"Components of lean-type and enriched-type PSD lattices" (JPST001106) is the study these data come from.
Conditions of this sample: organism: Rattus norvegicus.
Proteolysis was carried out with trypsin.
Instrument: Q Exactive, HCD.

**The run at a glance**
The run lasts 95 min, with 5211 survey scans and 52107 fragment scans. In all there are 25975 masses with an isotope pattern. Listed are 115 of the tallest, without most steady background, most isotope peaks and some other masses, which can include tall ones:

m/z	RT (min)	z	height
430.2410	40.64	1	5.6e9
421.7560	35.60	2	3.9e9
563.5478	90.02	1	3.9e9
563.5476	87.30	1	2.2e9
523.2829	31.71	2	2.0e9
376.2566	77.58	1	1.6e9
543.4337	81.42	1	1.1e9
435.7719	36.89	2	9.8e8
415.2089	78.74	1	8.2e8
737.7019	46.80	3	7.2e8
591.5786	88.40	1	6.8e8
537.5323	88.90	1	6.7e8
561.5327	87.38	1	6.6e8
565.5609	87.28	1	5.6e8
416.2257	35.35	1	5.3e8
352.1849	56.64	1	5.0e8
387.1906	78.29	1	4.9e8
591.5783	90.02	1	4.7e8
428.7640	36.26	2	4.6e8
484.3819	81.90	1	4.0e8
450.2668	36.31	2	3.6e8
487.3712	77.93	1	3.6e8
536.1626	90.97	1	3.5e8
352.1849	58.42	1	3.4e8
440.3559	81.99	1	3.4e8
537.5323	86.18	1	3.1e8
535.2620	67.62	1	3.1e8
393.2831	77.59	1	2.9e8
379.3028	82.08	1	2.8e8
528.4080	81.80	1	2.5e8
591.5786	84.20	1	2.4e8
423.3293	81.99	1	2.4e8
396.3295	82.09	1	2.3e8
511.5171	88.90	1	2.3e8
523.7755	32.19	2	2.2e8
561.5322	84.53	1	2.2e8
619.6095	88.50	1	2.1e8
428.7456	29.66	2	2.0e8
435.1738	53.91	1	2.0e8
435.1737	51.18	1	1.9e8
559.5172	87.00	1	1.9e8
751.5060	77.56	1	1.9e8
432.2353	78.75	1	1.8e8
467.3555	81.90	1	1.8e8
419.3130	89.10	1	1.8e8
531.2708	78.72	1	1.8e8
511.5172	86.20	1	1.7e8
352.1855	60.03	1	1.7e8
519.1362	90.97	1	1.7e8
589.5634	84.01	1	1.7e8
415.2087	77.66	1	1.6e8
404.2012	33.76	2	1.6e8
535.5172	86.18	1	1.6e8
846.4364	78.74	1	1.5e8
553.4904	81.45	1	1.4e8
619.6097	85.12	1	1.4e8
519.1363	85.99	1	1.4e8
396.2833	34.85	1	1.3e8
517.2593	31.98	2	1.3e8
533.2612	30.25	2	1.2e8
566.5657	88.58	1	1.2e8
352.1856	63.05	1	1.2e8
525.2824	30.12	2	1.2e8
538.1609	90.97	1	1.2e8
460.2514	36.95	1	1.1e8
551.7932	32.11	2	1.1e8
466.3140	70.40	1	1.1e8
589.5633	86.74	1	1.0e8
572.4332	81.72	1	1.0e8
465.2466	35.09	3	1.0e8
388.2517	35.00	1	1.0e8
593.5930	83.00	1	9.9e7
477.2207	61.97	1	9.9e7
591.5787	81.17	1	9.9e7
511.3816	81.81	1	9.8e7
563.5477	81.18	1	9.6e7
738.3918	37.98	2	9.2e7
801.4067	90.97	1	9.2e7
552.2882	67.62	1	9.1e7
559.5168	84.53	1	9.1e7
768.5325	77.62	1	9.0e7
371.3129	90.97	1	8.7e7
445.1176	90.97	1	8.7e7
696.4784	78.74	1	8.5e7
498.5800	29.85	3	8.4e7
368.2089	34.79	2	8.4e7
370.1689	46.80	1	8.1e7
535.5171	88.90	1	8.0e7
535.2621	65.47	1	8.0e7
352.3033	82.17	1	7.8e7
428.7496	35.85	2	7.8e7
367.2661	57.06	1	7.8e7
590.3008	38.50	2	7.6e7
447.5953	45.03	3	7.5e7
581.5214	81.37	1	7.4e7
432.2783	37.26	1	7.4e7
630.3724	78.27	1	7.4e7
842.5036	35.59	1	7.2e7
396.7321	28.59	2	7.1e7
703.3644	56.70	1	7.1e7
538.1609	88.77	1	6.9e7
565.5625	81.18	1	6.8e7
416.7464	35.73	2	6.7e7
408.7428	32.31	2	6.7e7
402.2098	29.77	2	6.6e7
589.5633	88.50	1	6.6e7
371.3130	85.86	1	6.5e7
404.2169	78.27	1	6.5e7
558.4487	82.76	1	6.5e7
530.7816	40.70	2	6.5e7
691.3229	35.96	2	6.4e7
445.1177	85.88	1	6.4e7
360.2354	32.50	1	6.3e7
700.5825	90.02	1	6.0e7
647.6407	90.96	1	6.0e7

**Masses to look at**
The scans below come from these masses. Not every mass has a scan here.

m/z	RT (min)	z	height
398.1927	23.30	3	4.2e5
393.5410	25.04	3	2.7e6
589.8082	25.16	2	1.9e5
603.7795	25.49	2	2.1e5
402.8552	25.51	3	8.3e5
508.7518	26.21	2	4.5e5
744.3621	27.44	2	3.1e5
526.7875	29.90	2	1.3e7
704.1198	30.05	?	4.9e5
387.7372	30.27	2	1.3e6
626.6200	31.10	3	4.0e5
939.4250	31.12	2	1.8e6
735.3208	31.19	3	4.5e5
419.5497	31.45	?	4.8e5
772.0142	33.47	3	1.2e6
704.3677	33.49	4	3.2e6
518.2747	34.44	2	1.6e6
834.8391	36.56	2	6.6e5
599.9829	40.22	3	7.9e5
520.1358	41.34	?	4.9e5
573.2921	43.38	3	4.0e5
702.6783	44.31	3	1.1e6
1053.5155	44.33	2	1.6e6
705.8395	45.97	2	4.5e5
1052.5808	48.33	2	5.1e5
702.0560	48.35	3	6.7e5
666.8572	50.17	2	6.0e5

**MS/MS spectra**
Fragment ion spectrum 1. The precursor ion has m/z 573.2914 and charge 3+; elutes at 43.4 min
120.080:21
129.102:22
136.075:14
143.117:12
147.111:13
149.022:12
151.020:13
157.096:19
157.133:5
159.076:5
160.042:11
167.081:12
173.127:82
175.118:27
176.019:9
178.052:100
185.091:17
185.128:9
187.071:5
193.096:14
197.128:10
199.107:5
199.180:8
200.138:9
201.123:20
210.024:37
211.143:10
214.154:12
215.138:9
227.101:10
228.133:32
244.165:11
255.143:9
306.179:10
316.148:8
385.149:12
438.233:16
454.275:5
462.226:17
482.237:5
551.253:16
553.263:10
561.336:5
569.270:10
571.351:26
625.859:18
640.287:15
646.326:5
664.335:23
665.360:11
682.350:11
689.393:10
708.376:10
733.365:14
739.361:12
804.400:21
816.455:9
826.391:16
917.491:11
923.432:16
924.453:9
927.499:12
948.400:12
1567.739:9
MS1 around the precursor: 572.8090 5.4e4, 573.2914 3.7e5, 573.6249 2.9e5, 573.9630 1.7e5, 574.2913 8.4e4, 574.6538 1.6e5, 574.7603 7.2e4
Proposed peptide: SVHSASLIPSVSN(+0.98)GSFK [0.99]
Ions assigned:
y1 147.111
y4 438.233
y5 553.263
y6 640.287
y7 739.361
y8 826.391
y9 923.432
y9^2 462.226
b5 482.237
b6 569.270
b7 682.350
y1-H2O 129.102
b6-H2O 551.253
b7-H2O 664.335
immonium F 120.080

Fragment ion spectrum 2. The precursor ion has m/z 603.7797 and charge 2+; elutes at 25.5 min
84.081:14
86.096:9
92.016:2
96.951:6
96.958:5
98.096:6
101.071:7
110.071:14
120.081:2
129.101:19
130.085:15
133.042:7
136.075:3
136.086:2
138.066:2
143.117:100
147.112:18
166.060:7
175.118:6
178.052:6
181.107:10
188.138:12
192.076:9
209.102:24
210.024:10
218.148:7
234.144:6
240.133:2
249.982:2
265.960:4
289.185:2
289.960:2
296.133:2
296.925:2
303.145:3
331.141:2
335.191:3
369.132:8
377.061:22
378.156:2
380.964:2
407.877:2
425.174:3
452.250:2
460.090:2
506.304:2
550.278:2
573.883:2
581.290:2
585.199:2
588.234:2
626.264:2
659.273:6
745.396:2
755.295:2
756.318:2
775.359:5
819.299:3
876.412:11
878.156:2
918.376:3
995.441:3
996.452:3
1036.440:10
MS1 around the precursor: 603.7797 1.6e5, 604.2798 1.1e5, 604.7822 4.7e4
Proposed peptide: (+57.02)-LC(+57.02)TGHEYAAK [0.90]
Ions assigned:
y1 147.112
y2 218.148
y3 289.185
y4 452.250
y5 581.290
y7 775.359
y8 876.412
y9 1036.440
b2 331.141
b5 626.264
b6 755.295
b6^2 378.156
b7 918.376
y1-H2O 129.101
y1-NH3 130.085
a1 143.117
a2 303.145
internal TGH 296.133
internal TGHE 425.174
immonium K-NH3 84.081
immonium L/I 86.096
immonium H 110.071
immonium C(cam) 133.042
immonium Y 136.075

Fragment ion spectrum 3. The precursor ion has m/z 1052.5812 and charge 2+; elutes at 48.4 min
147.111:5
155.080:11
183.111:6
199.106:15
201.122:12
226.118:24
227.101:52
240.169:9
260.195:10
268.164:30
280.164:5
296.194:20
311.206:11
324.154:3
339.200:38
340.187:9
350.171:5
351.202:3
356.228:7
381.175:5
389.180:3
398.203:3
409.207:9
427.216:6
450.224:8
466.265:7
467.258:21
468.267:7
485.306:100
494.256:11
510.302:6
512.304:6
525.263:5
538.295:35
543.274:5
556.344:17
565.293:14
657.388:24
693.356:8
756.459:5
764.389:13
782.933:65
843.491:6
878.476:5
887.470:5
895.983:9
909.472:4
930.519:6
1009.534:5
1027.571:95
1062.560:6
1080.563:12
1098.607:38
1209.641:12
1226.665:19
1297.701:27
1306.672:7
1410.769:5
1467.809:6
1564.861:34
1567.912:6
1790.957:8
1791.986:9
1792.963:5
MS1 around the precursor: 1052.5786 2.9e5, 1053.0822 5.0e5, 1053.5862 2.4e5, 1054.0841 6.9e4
Proposed peptide: ISLPEPGLAQAPSSVTAPQIK [0.99]
Ions assigned:
y1 147.111
y2 260.195
y4 485.306
y5 556.344
y6 657.388
y7 756.459
y8 843.491
y9 930.519
y10 1027.571
y11 1098.607
y12 1226.665
y13 1297.701
y15 1467.809
y16 1564.861
y16^2 782.933
y18 1790.957
y18^2 895.983
b2 201.122
y12-NH3 1209.641
y18-NH3^2 887.470
b2-H2O 183.111
b3-H2O 296.194
internal PG 155.080
internal PE-CO 199.106
internal PQ 226.118
internal PE 227.101
internal PGL 268.164
internal PEP 324.154
internal PQI 339.200
internal LPE 340.187
internal PEPG 381.175
internal TAPQ 398.203
internal SLPE 427.216
internal PGLAQ 467.258
internal PEPGL 494.256
internal PGLAQA 538.295
internal PSSVTA 543.274
internal PEPGLA 565.293

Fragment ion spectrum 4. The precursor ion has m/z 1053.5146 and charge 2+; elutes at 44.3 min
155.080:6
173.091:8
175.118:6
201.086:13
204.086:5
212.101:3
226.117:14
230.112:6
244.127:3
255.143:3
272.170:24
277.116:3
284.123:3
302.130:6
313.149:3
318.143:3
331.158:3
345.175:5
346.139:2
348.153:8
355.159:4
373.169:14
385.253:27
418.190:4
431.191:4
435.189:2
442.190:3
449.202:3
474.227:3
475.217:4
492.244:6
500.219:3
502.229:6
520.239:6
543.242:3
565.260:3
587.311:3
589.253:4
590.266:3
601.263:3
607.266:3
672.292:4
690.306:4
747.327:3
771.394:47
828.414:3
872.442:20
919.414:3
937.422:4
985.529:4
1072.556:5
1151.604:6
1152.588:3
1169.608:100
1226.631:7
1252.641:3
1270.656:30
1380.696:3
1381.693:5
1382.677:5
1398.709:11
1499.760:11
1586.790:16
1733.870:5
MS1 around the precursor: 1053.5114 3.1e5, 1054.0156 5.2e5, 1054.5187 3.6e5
Proposed peptide: ATAEFSTQTPSLTPSSDIPR [0.99]
Ions assigned:
y1 175.118
y2 272.170
y3 385.253
y5 587.311
y7 771.394
y8 872.442
y9 985.529
y10 1072.556
y11 1169.608
y12 1270.656
y13 1398.709
y14 1499.760
y15 1586.790
y16 1733.870
b2 173.091
b3 244.127
b4 373.169
b5 520.239
b6 607.266
b9 937.422
y2-NH3 255.143
y11-H2O 1151.604
y11-NH3 1152.588
y12-H2O 1252.641
y13-H2O 1380.696
y13-NH3 1381.693
b2-H2O 155.080
b3-H2O 226.117
b4-H2O 355.159
b5-H2O 502.229
b6-H2O 589.253
b7-H2O 690.306
b9-H2O 919.414
a4 345.175
a5 492.244
internal AE 201.086
internal TQ-H2O 212.101
internal TQ 230.112
internal EF 277.116
internal TAE-H2O 284.123
internal TAE 302.130
internal TQT-H2O 313.149
internal TQT 331.158
internal AEF 348.153
internal STQT 418.190
internal TAEF 449.202

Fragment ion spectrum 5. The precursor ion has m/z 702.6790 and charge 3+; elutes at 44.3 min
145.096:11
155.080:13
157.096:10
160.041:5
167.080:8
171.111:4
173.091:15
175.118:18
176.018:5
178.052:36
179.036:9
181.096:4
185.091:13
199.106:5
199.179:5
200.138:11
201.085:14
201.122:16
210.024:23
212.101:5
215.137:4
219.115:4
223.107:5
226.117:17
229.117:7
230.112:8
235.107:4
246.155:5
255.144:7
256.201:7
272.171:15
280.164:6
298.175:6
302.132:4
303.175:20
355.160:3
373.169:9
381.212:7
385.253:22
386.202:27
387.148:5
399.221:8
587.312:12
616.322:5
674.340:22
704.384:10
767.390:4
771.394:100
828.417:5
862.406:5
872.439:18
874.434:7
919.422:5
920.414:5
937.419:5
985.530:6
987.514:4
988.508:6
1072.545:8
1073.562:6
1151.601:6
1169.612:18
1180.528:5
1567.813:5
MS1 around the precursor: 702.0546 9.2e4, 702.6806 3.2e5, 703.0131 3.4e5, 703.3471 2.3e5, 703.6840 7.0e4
The same neutral mass as scan 4, in a different charge state and at about the same time. Shared peaks include scan 4's y2, y3, y5, y7, y8, y9, y10 and y11.
Proposed peptide: ATAEFSTQTPSLTPSSDIPR [0.99]
Ions assigned:
y1 175.118
y2 272.171
y3 385.253
y5 587.312
y6 674.340
y7 771.394
y7^2 386.202
y8 872.439
y9 985.530
y10 1072.545
y11 1169.612
b2 173.091
b4 373.169
b9 937.419
y2-NH3 255.144
y11-H2O 1151.601
b2-H2O 155.080
b3-H2O 226.117
b4-H2O 355.160
a2 145.096
internal PS-CO 157.096
internal PS-H2O 167.080
internal TP-CO 171.111
internal TP-H2O 181.096
internal PS 185.091
internal TP 199.106
internal AE 201.085
internal SL 201.122
internal TQ-H2O 212.101
internal LT 215.137
internal DI 229.117
internal TQ 230.112
internal FS 235.107
internal PSL-H2O 280.164
internal PSL 298.175
internal TAE 302.132
internal PSSD 387.148
internal TPSL 399.221

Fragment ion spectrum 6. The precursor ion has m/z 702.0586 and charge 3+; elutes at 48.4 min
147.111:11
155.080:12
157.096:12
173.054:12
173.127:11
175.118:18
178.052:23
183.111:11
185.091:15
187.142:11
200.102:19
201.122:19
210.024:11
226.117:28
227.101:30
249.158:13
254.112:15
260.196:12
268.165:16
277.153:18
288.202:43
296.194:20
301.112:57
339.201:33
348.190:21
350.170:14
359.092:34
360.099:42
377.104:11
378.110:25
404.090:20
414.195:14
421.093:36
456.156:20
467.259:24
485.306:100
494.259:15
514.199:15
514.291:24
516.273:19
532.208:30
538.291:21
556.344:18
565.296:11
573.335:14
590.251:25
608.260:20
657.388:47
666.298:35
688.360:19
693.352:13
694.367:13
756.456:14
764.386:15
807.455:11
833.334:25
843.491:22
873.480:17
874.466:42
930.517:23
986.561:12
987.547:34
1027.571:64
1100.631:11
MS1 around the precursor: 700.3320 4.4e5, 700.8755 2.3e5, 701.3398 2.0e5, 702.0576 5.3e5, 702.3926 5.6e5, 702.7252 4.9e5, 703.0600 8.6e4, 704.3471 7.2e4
The same neutral mass as scan 3, in a different charge state and at about the same time. Shared peaks include that scan's y2, y4, y5, y6, y7, y8, y9 and y10.
Proposed peptide: ISLPEPGLAQAPSSVTAPQIK [0.99]
Ions assigned:
y1 147.111
y2 260.196
y4 485.306
y5 556.344
y6 657.388
y7 756.456
y8 843.491
y9 930.517
y10 1027.571
y10^2 514.291
b2 201.122
b7 694.367
b8 807.455
b2-H2O 183.111
b3-H2O 296.194
a2 173.127
internal PGL 268.165
internal PQI 339.201
internal PGLAQ 467.259
internal PEPGL 494.259
internal PGLAQA 538.291
internal PEPGLA 565.296

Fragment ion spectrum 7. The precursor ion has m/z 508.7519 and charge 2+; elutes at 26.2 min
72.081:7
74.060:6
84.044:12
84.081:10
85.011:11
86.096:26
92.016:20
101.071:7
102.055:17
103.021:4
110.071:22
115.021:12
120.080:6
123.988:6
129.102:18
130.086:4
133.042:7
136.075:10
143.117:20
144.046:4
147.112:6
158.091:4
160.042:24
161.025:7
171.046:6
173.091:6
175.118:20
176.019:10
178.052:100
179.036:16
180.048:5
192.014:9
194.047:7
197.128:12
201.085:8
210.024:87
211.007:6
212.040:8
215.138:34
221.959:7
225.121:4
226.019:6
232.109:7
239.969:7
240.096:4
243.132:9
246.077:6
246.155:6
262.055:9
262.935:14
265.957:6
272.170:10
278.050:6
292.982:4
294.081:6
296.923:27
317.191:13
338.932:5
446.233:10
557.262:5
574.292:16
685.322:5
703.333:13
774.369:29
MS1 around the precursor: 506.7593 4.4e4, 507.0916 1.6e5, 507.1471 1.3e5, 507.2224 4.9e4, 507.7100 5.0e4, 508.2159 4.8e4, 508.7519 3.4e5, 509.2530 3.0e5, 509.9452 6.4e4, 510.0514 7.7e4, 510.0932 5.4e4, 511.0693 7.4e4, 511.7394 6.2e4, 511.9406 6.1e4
Proposed peptide: ELAEQEAAR [0.99]
Ions assigned:
y1 175.118
y2 246.155
y3 317.191
y4 446.233
y5 574.292
y6 703.333
y7 774.369
b2 243.132
y1-NH3 158.091
y5-NH3 557.262
y6-H2O 685.322
b2-H2O 225.121
a1 102.055
a2 215.138
immonium E-H2O 84.044
immonium L/I 86.096
immonium Q 101.071

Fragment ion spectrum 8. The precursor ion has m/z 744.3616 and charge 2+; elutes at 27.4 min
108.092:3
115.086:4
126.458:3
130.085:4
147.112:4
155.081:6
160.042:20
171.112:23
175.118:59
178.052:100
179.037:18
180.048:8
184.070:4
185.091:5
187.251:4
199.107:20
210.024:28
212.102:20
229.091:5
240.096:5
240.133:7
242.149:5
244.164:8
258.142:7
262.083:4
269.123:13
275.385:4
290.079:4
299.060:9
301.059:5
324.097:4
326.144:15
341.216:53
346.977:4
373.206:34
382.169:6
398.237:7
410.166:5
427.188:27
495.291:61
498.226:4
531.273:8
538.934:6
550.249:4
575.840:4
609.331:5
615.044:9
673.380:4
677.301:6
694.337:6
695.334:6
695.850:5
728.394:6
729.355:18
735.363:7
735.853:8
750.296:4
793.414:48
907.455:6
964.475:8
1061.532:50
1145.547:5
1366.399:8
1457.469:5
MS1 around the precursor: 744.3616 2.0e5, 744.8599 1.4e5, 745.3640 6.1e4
Proposed peptide: TPNNPGNPSNPGPPK [0.99]
Ions assigned:
y1 147.112
y2 244.164
y3 341.216
y4 398.237
y5 495.291
y6 609.331
y8 793.414
y9 907.455
y10 964.475
y11 1061.532
y11^2 531.273
b2 199.107
b4 427.188
y1-NH3 130.085
b4-NH3 410.166
b7-H2O 677.301
a2 171.112
precursor-NH3^2 735.853
internal PG 155.081
internal PS 185.091
internal PN 212.102
internal NN 229.091
internal NPG 269.123
internal PNN 326.144

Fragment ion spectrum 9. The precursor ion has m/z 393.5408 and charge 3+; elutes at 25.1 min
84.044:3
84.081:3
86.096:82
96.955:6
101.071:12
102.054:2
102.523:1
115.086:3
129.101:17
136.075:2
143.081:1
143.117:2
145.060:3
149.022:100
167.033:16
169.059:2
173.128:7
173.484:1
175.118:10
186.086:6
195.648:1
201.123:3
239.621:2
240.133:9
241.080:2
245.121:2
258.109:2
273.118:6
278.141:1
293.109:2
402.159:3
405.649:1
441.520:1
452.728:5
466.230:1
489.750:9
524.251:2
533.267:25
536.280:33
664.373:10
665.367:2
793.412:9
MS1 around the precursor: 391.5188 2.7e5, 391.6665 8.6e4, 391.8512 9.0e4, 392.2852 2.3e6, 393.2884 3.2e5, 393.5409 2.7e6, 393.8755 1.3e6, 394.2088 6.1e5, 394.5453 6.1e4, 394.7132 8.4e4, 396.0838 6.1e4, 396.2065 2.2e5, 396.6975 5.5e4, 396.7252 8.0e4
Proposed peptide: ISGQEKPTYR [0.99]
Ions assigned:
y1 175.118
y4 536.280
y5 664.373
y6 793.412
y8^2 489.750
y9^2 533.267
b2 201.123
y7-NH3^2 452.728
b3-H2O 240.133
a2 173.128
internal SG 145.060
internal GQ 186.086
internal QE 258.109
internal SGQ 273.118
internal SGQE 402.159
immonium E-H2O 84.044
immonium K-NH3 84.081
immonium L/I 86.096
immonium Q 101.071
immonium E 102.054
immonium Y 136.075

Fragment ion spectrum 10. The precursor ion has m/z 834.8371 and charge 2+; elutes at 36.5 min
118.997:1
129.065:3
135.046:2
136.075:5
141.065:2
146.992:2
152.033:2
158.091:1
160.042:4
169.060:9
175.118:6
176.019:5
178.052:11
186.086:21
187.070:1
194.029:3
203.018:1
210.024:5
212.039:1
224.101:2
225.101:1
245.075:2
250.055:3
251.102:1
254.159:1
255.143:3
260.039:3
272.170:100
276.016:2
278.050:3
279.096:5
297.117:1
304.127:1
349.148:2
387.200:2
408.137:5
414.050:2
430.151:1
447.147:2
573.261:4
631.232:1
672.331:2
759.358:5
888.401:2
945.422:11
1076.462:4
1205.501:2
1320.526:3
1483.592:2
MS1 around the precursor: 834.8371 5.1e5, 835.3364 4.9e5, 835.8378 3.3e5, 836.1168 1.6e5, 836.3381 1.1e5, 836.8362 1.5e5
Proposed peptide: GQYDEMGESVADDPR [0.99]
Ions assigned:
y1 175.118
y2 272.170
y3 387.200
y5 573.261
y6 672.331
y7 759.358
y8 888.401
y9 945.422
y10 1076.462
y11 1205.501
y12 1320.526
y13 1483.592
b2 186.086
b3 349.148
y2-H2O 254.159
y2-NH3 255.143
b2-NH3 169.060
b4-NH3 447.147
a2 158.091
internal GE 187.070
internal DE 245.075
internal YD-CO 251.102
internal YD 279.096
internal YDE 408.137
immonium Y 136.075

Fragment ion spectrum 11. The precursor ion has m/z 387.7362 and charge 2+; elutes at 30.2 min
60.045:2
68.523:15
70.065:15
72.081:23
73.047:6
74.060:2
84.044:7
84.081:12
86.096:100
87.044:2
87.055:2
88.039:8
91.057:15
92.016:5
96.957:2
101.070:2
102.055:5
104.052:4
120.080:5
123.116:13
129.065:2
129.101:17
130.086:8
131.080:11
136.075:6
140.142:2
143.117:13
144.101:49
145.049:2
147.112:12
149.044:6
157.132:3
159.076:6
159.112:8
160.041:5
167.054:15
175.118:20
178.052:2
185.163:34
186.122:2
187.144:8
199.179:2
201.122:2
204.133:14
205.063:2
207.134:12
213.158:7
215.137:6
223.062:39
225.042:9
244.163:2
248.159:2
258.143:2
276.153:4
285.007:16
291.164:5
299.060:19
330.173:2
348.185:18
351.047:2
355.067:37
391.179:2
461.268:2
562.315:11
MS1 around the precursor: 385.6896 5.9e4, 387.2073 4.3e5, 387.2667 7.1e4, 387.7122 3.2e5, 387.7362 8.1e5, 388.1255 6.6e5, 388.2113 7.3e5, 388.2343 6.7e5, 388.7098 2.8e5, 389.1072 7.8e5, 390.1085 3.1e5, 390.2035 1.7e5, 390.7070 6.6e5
Proposed peptide: LVTIGSGK [0.99]
Ions assigned:
y1 147.112
y2 204.133
y3 291.164
y4 348.185
y5 461.268
y6 562.315
b2 213.158
y1-H2O 129.101
y1-NH3 130.086
y2-H2O 186.122
y4-H2O 330.173
a2 185.163
internal IGS 258.143
immonium S 60.045
immonium V 72.081
immonium T 74.060
immonium K-NH3 84.081
immonium L/I 86.096

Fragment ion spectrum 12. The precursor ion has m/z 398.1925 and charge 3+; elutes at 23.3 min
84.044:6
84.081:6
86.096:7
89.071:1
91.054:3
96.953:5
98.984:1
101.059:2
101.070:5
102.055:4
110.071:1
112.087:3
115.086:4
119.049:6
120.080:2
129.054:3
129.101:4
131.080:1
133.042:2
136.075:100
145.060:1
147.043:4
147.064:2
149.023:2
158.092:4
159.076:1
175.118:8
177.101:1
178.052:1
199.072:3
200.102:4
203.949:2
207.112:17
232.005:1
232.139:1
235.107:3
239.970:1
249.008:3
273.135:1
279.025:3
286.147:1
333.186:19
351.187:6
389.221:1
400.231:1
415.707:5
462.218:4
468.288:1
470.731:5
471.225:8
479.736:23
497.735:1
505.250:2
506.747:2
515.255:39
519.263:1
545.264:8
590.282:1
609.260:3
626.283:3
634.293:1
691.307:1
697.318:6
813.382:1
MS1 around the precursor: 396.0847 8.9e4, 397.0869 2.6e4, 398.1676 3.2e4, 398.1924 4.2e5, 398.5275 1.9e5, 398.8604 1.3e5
Proposed peptide: YAQERPDTGR [0.99]
Ions assigned:
y1 175.118
y2 232.139
y3 333.186
y5 545.264
y5^2 273.135
y6^2 351.187
y7^2 415.707
y8^2 479.736
y9^2 515.255
b2 235.107
y1-NH3 158.092
y7-NH3 813.382
y8-H2O^2 470.731
y8-NH3^2 471.225
a2 207.112
internal TG-CO 131.080
internal TG 159.076
internal AQ 200.102
internal ER 286.147
immonium E-H2O 84.044
immonium Q 101.070
immonium E 102.055
immonium R-NH3 112.087
immonium Y 136.075

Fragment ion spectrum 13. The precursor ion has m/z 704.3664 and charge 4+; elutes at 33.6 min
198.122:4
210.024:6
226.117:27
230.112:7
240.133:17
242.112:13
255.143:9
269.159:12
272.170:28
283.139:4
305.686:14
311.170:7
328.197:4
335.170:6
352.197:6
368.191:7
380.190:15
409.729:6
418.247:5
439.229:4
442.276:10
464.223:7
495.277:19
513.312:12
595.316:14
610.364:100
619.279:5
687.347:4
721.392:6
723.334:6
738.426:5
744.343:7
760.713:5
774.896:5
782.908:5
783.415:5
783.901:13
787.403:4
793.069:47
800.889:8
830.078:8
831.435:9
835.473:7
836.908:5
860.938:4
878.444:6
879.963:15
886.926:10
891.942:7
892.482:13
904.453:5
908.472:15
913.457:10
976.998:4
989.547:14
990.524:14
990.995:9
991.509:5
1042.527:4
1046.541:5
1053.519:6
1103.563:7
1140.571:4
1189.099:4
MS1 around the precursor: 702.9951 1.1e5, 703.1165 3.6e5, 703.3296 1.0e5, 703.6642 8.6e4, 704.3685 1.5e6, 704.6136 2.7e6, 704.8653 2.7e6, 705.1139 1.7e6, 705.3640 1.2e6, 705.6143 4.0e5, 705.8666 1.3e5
Proposed peptide: STAPAASHPAGKPQPGPTTAPGPQPAGLPR [0.90]
Ions assigned:
y2 272.170
y4 442.276
y5 513.312
y6 610.364
y6^2 305.686
y7 738.426
y8 835.473
y10 989.547
y10^2 495.277
b8 723.334
b20^2 913.457
y2-NH3 255.143
y7-NH3 721.392
y8-NH3^2 409.729
b3-H2O 242.112
b20-H2O^2 904.453
internal PQ-CO 198.122
internal PQ 226.117
internal AAS 230.112
internal APA 240.133
internal QPG 283.139
internal APAA 311.170
internal PQPG 380.190
internal PAASH 464.223

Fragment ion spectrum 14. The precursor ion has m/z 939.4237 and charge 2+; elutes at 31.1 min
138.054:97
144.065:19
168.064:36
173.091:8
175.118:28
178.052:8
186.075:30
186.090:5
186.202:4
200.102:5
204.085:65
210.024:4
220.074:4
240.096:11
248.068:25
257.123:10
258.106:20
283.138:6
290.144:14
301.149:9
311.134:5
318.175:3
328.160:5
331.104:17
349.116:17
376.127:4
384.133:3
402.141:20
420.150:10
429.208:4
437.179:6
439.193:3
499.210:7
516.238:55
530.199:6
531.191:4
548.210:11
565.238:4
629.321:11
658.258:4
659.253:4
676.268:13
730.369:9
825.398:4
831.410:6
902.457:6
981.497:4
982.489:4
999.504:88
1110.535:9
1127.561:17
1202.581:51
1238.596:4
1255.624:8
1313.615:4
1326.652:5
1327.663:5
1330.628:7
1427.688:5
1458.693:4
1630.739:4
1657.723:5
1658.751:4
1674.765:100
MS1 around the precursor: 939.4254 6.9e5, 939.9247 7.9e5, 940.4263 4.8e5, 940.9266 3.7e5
Proposed peptide: SC(+57.02)TAQQPATTLPEDR with O-linked sugar of composition HexNAc1 (+203.079 Da) (unlocalised) [0.90]
Ions assigned:
y1 175.118
y2 290.144
y4 516.238
y5 629.321
y6 730.369
y7 831.410
y8 902.457
y9 999.504
y10 1127.561
y11 1255.624
y12 1326.652
b2 248.068
b3 349.116
b4 420.150
b5 548.210
b6 676.268
y4-NH3 499.210
y9-H2O 981.497
y10-NH3 1110.535
b3-H2O 331.104
b4-H2O 402.141
b5-H2O 530.199
b6-H2O 658.258
a2 220.074
oxonium HexNAc fragment 138.054
oxonium HexNAc fragment 144.065
oxonium HexNAc-2H2O 168.064
oxonium HexNAc-H2O 186.075
oxonium HexNAc 204.085
Y0 1674.765
internal TA 173.091
internal AQ 200.102
internal QQ 257.123
internal TAQ-H2O 283.138
internal TAQ 301.149
internal AQQ 328.160
internal TAQQ 429.208
y12 iso1 1327.663

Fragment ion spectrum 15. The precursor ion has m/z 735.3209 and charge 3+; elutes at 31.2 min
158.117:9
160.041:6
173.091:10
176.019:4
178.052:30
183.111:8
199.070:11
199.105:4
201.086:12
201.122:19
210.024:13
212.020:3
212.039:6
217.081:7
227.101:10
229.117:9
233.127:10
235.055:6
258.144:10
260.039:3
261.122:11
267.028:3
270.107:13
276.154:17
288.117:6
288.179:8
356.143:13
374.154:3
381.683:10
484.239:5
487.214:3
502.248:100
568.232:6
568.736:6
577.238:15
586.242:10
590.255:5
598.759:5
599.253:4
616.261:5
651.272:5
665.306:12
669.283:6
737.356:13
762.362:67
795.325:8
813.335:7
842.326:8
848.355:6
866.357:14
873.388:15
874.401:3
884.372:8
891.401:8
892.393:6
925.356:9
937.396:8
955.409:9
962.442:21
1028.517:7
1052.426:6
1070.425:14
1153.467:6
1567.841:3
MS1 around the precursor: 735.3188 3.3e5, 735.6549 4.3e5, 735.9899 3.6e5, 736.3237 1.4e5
Proposed peptide: EVSSHEGSAADTAAEPYPEEK [0.99]
Ions assigned:
y2 276.154
y4 502.248
y5 665.306
y6 762.362
y6^2 381.683
y7 891.401
y8 962.442
b2 229.117
b6 669.283
b8 813.335
b9 884.372
b10 955.409
b11 1070.425
b12^2 586.242
y2-H2O 258.144
y4-H2O 484.239
y7-H2O 873.388
y17-H2O^2 892.393
b6-H2O 651.272
b8-H2O 795.325
b9-H2O 866.357
b10-H2O 937.396
b11-H2O 1052.426
b12-H2O 1153.467
b12-H2O^2 577.238
a2 201.122
internal TA 173.091
internal DT-H2O 199.070
internal EP-CO 199.105
internal AE 201.086
internal DT 217.081
internal EP 227.101
internal PY-CO 233.127
internal PY 261.122
internal ADT-H2O 270.107
internal ADT 288.117
internal PEE 356.143
internal EPYP 487.214
internal PYPEE 616.261

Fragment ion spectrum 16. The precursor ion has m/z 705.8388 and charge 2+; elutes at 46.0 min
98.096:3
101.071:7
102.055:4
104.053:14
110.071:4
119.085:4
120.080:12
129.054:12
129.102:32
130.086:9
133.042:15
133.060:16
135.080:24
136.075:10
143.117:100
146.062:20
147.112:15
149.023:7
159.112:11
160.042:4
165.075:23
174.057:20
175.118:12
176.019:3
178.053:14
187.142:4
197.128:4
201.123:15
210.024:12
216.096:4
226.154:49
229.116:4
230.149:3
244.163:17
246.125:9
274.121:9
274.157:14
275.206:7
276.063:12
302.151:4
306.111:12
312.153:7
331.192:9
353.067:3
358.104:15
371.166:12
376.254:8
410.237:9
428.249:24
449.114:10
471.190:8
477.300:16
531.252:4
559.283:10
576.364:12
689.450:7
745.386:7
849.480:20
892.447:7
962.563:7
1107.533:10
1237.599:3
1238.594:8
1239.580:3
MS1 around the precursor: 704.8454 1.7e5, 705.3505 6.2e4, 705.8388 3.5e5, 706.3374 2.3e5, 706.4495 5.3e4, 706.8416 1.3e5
Proposed peptide: (+42.01)-MDC(+57.02)LC(+57.02)IVTTKK [0.99]
Ions assigned:
y1 147.112
y2 275.206
y3 376.254
y4 477.300
y5 576.364
y6 689.450
y7 849.480
y8 962.563
b1 174.057
b3 449.114
y1-H2O 129.102
y1-NH3 130.086
a1 146.062
immonium M 104.053
immonium C(cam) 133.042

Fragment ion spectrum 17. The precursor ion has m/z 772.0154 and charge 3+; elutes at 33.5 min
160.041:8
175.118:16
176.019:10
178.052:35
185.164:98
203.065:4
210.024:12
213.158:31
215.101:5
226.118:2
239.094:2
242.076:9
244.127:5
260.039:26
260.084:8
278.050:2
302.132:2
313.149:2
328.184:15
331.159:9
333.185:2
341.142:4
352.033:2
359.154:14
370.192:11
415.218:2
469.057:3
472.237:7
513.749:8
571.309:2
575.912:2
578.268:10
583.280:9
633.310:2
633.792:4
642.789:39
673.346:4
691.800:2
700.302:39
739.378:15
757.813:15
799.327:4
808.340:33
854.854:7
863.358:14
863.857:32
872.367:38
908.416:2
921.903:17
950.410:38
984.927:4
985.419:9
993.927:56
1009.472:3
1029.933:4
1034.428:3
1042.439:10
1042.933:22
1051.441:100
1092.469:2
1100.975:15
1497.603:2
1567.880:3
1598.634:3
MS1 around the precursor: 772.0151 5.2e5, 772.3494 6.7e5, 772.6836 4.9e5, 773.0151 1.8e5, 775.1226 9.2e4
Proposed peptide: IVDSGVQTDDEETADRSYASR [0.99]
Ions assigned:
y1 175.118
y3 333.185
y5 583.280
y6 739.378
y6^2 370.192
y9^2 513.749
y10^2 578.268
y11^2 642.789
y12^2 700.302
y13^2 757.813
y14^2 808.340
y15^2 872.367
y16^2 921.903
y17^2 950.410
y18^2 993.927
y19^2 1051.441
y20^2 1100.975
b2 213.158
b3 328.184
b4 415.218
b5 472.237
b6 571.309
y8-NH3 908.416
y13-NH3 1497.603
y14-NH3 1598.634
y14-H2O^2 799.327
y15-H2O^2 863.358
y15-NH3^2 863.857
y18-H2O^2 984.927
y18-NH3^2 985.419
y19-H2O^2 1042.439
y19-NH3^2 1042.933
y20-NH3^2 1092.469
a2 185.164
internal DS 203.065
internal VD 215.101
internal SGV-H2O 226.118
internal DSG-H2O 242.076
internal SGV 244.127
internal DSG 260.084
internal VDS 302.132
internal VDSG 359.154

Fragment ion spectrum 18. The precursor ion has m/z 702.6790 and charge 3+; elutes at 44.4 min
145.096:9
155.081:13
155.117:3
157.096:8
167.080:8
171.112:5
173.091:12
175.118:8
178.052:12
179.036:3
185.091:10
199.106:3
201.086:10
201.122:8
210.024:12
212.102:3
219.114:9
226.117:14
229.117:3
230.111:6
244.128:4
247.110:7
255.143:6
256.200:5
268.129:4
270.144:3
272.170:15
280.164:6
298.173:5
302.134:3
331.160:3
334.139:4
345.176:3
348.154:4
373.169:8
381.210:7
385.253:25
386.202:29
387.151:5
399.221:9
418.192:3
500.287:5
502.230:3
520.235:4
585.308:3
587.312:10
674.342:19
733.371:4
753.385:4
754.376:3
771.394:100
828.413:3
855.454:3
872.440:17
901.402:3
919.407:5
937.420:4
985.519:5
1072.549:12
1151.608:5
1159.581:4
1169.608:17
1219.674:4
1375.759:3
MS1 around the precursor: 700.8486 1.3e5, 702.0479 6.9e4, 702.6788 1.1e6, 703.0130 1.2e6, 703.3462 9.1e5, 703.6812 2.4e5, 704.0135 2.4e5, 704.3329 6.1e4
The same precursor as scan 5 and at about the same time. Shared peaks include scan 5's y5, y6, y7, y7^2, y8, y9, y10 and y11.
Proposed peptide: ATAEFSTQTPSLTPSSDIPR [0.99]
Ions assigned:
y1 175.118
y2 272.170
y3 385.253
y5 587.312
y6 674.342
y7 771.394
y7^2 386.202
y8 872.440
y9 985.519
y10 1072.549
y11 1169.608
y11^2 585.308
b2 173.091
b3 244.128
b4 373.169
b5 520.235
b9 937.420
y2-NH3 255.143
y7-H2O 753.385
b2-H2O 155.081
b3-H2O 226.117
b5-H2O 502.230
b9-H2O 919.407
a2 145.096
a4 345.176
internal PS-CO 157.096
internal PS-H2O 167.080
internal TP-CO 171.112
internal PS 185.091
internal TP 199.106
internal AE 201.086
internal SL 201.122
internal TQ-H2O 212.102
internal DI 229.117
internal TQ 230.111
internal PSL-H2O 280.164
internal PSL 298.173
internal TAE 302.134
internal TQT 331.160
internal AEF 348.154
internal PSSD 387.151
internal TPSL 399.221
internal STQT 418.192

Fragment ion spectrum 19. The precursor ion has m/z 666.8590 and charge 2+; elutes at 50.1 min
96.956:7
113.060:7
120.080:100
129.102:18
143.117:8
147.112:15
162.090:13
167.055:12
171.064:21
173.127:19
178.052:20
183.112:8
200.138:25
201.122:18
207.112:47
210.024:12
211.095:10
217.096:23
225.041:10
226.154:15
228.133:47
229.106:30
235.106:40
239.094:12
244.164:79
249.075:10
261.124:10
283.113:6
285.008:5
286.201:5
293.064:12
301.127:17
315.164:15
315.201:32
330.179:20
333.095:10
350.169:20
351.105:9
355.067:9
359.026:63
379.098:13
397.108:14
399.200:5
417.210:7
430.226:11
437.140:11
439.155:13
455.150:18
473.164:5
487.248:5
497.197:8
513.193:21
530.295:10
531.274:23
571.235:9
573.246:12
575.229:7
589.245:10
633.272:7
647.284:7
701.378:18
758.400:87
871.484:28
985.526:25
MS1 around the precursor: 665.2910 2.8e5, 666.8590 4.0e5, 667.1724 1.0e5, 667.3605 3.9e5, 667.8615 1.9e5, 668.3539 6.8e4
Proposed peptide: FSLNLGGITDAPK [0.99]
Ions assigned:
y1 147.112
y2 244.164
y3 315.201
y4 430.226
y5 531.274
y7 701.378
y8 758.400
y9 871.484
y10 985.526
b2 235.106
y1-H2O 129.102
y2-H2O 226.154
b2-H2O 217.096
b3-H2O 330.179
a2 207.112
internal SL-CO 173.127
internal SL-H2O 183.112
internal LN-CO 200.138
internal SL 201.122
internal LN 228.133
internal SLN 315.164
immonium F 120.080

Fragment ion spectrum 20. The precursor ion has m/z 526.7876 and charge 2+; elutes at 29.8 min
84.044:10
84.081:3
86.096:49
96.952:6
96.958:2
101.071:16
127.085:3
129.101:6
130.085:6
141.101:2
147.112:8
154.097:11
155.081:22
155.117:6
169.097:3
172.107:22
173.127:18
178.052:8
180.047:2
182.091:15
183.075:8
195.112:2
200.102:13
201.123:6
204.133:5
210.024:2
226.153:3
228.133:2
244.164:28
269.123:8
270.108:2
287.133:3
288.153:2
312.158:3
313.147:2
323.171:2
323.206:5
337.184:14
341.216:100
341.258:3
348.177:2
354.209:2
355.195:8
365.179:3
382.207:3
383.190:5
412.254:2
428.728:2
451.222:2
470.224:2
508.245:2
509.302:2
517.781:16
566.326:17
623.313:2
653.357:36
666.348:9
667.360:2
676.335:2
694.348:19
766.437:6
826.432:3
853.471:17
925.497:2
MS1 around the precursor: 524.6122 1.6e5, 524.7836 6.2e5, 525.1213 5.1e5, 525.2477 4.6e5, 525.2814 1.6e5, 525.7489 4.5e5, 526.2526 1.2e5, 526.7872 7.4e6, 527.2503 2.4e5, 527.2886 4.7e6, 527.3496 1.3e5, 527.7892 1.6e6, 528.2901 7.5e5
Proposed peptide: QASISGPAPPK [0.99]
Ions assigned:
y1 147.112
y2 244.164
y3 341.216
y4 412.254
y5 509.302
y6 566.326
y7 653.357
y8 766.437
y9 853.471
b2 200.102
b3 287.133
y1-H2O 129.101
y1-NH3 130.085
y2-H2O 226.153
y3-H2O 323.206
b2-H2O 182.091
b2-NH3 183.075
b3-H2O 269.123
b3-NH3 270.108
b4-H2O 382.207
b4-NH3 383.190
b5-NH3 470.224
b7-H2O 623.313
b8-H2O 694.348
a1 101.071
a2 172.107
precursor-H2O^2 517.781
internal GP-CO 127.085
internal PA-CO 141.101
internal GP 155.081
internal PA 169.097
internal SI-CO 173.127
internal PP 195.112
internal SI 201.123
internal SIS 288.153
internal SGPA 313.147
internal GPAP 323.171
internal ISGP 355.195
immonium Q-NH3 84.044
immonium K-NH3 84.081
immonium L/I 86.096

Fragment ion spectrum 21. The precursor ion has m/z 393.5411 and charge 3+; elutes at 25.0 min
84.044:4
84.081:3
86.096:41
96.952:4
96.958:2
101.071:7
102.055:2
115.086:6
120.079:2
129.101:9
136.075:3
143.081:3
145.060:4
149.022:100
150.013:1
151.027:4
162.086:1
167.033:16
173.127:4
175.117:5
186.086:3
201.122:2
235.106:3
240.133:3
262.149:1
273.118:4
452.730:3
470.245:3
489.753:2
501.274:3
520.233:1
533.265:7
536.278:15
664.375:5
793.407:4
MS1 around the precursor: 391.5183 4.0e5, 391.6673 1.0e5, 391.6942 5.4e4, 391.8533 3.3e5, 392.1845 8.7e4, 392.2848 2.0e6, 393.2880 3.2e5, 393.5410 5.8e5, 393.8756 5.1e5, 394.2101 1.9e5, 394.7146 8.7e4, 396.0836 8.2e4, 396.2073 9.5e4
Same precursor as scan 9 and at about the same time. Recurring here: that scan's b2, y1, y4, y5, y6, y8^2 and y9^2.
Proposed peptide: ISGQEKPTYR [0.99]
Ions assigned:
y1 175.117
y4 536.278
y5 664.375
y6 793.407
y8^2 489.753
y9^2 533.265
b2 201.122
y7-NH3^2 452.730
b3-H2O 240.133
a2 173.127
internal SGQ 273.118
immonium E-H2O 84.044
immonium K-NH3 84.081
immonium L/I 86.096
immonium Q 101.071
immonium E 102.055
immonium Y 136.075

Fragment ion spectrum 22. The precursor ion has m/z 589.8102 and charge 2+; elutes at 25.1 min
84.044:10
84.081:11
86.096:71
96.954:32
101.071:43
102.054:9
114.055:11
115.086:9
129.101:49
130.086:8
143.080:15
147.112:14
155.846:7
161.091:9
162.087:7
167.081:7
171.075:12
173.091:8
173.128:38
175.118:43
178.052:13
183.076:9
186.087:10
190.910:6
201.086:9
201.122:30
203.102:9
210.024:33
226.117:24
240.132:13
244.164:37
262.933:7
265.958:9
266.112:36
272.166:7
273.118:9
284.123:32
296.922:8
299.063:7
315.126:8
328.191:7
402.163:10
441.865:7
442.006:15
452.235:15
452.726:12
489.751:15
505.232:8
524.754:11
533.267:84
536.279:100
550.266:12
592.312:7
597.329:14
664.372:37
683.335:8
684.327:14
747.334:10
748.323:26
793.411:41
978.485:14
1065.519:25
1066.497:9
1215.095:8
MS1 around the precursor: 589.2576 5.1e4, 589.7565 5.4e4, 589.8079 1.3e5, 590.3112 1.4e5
Same neutral mass as scan 21, in a different charge state and at about the same time. Shared peaks include scan 21's b2, y1, y4, y5, y6, y8^2 and y9^2.
Proposed peptide: ISGQEKPTYR [0.99]
Ions assigned:
y1 175.118
y4 536.279
y5 664.372
y6 793.411
y8 978.485
y8^2 489.751
y9 1065.519
y9^2 533.267
b2 201.122
y7-H2O^2 452.235
y7-NH3^2 452.726
y9-NH3^2 524.754
b3-H2O 240.132
a2 173.128
internal GQ 186.087
internal SGQ 273.118
internal GQE 315.126
internal SGQE 402.163
immonium E-H2O 84.044
immonium K-NH3 84.081
immonium L/I 86.096
immonium Q 101.071
immonium E 102.054

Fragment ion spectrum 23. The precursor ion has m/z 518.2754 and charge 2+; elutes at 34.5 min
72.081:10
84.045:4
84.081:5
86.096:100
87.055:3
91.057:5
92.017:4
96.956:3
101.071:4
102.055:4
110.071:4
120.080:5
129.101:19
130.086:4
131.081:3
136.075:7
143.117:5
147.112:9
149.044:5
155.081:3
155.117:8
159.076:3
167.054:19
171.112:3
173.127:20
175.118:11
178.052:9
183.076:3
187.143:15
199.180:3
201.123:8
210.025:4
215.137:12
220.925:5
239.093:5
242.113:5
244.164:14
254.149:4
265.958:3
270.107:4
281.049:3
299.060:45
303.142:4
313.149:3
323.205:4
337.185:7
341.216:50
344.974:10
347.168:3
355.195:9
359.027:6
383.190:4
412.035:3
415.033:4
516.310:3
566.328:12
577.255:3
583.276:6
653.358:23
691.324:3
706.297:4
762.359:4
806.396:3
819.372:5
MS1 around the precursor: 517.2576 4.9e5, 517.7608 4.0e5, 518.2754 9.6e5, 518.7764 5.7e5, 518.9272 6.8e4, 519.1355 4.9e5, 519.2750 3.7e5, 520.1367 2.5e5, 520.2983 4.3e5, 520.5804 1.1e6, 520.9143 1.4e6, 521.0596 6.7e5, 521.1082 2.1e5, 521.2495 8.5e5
Compared with scan 20, the neutral mass is about 17.02 Da lighter. Recurring here: scan 20's y1, y2, y3, y6 and y7. Shifted by that mass: that scan's b2 to 183.076, b3 to 270.107.
Proposed peptide: (-17.03)-QASISGPAPPK [0.99]
Ions assigned:
y1 147.112
y2 244.164
y3 341.216
y6 566.328
y7 653.358
b2 183.076
b3 270.107
b4 383.190
y1-H2O 129.101
y1-NH3 130.086
y3-H2O 323.205
a1 84.045
a2 155.081
a3 242.113
a4 355.195
internal SGPA 313.149
immonium K-NH3 84.081
immonium L/I 86.096
immonium Q 101.071

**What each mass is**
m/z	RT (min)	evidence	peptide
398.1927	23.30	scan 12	YAQERPDTGR
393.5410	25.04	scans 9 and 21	ISGQEKPTYR
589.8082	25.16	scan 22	ISGQEKPTYR
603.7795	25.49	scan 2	(+57.02)-LC(+57.02)TGHEYAAK
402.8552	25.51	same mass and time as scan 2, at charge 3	(+57.02)-LC(+57.02)TGHEYAAK
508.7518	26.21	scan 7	ELAEQEAAR
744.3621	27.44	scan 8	TPNNPGNPSNPGPPK
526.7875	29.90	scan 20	QASISGPAPPK
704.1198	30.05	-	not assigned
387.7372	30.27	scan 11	LVTIGSGK
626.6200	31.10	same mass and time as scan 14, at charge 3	SC(+57.02)TAQQPATTLPEDR with O-linked sugar of composition HexNAc1 (+203.079 Da) (unlocalised)
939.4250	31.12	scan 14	SC(+57.02)TAQQPATTLPEDR and O-linked sugar of composition HexNAc1 (+203.079 Da), position not fixed by the fragments
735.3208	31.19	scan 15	EVSSHEGSAADTAAEPYPEEK
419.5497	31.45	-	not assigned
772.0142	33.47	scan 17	IVDSGVQTDDEETADRSYASR
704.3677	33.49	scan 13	STAPAASHPAGKPQPGPTTAPGPQPAGLPR
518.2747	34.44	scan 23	(-17.03)-QASISGPAPPK
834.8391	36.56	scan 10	GQYDEMGESVADDPR
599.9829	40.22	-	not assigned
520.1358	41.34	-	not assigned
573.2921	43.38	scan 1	SVHSASLIPSVSN(+0.98)GSFK
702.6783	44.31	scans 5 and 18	ATAEFSTQTPSLTPSSDIPR
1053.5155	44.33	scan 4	ATAEFSTQTPSLTPSSDIPR
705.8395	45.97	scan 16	(+42.01)-MDC(+57.02)LC(+57.02)IVTTKK
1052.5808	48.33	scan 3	ISLPEPGLAQAPSSVTAPQIK
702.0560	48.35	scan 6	ISLPEPGLAQAPSSVTAPQIK
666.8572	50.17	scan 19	FSLNLGGITDAPK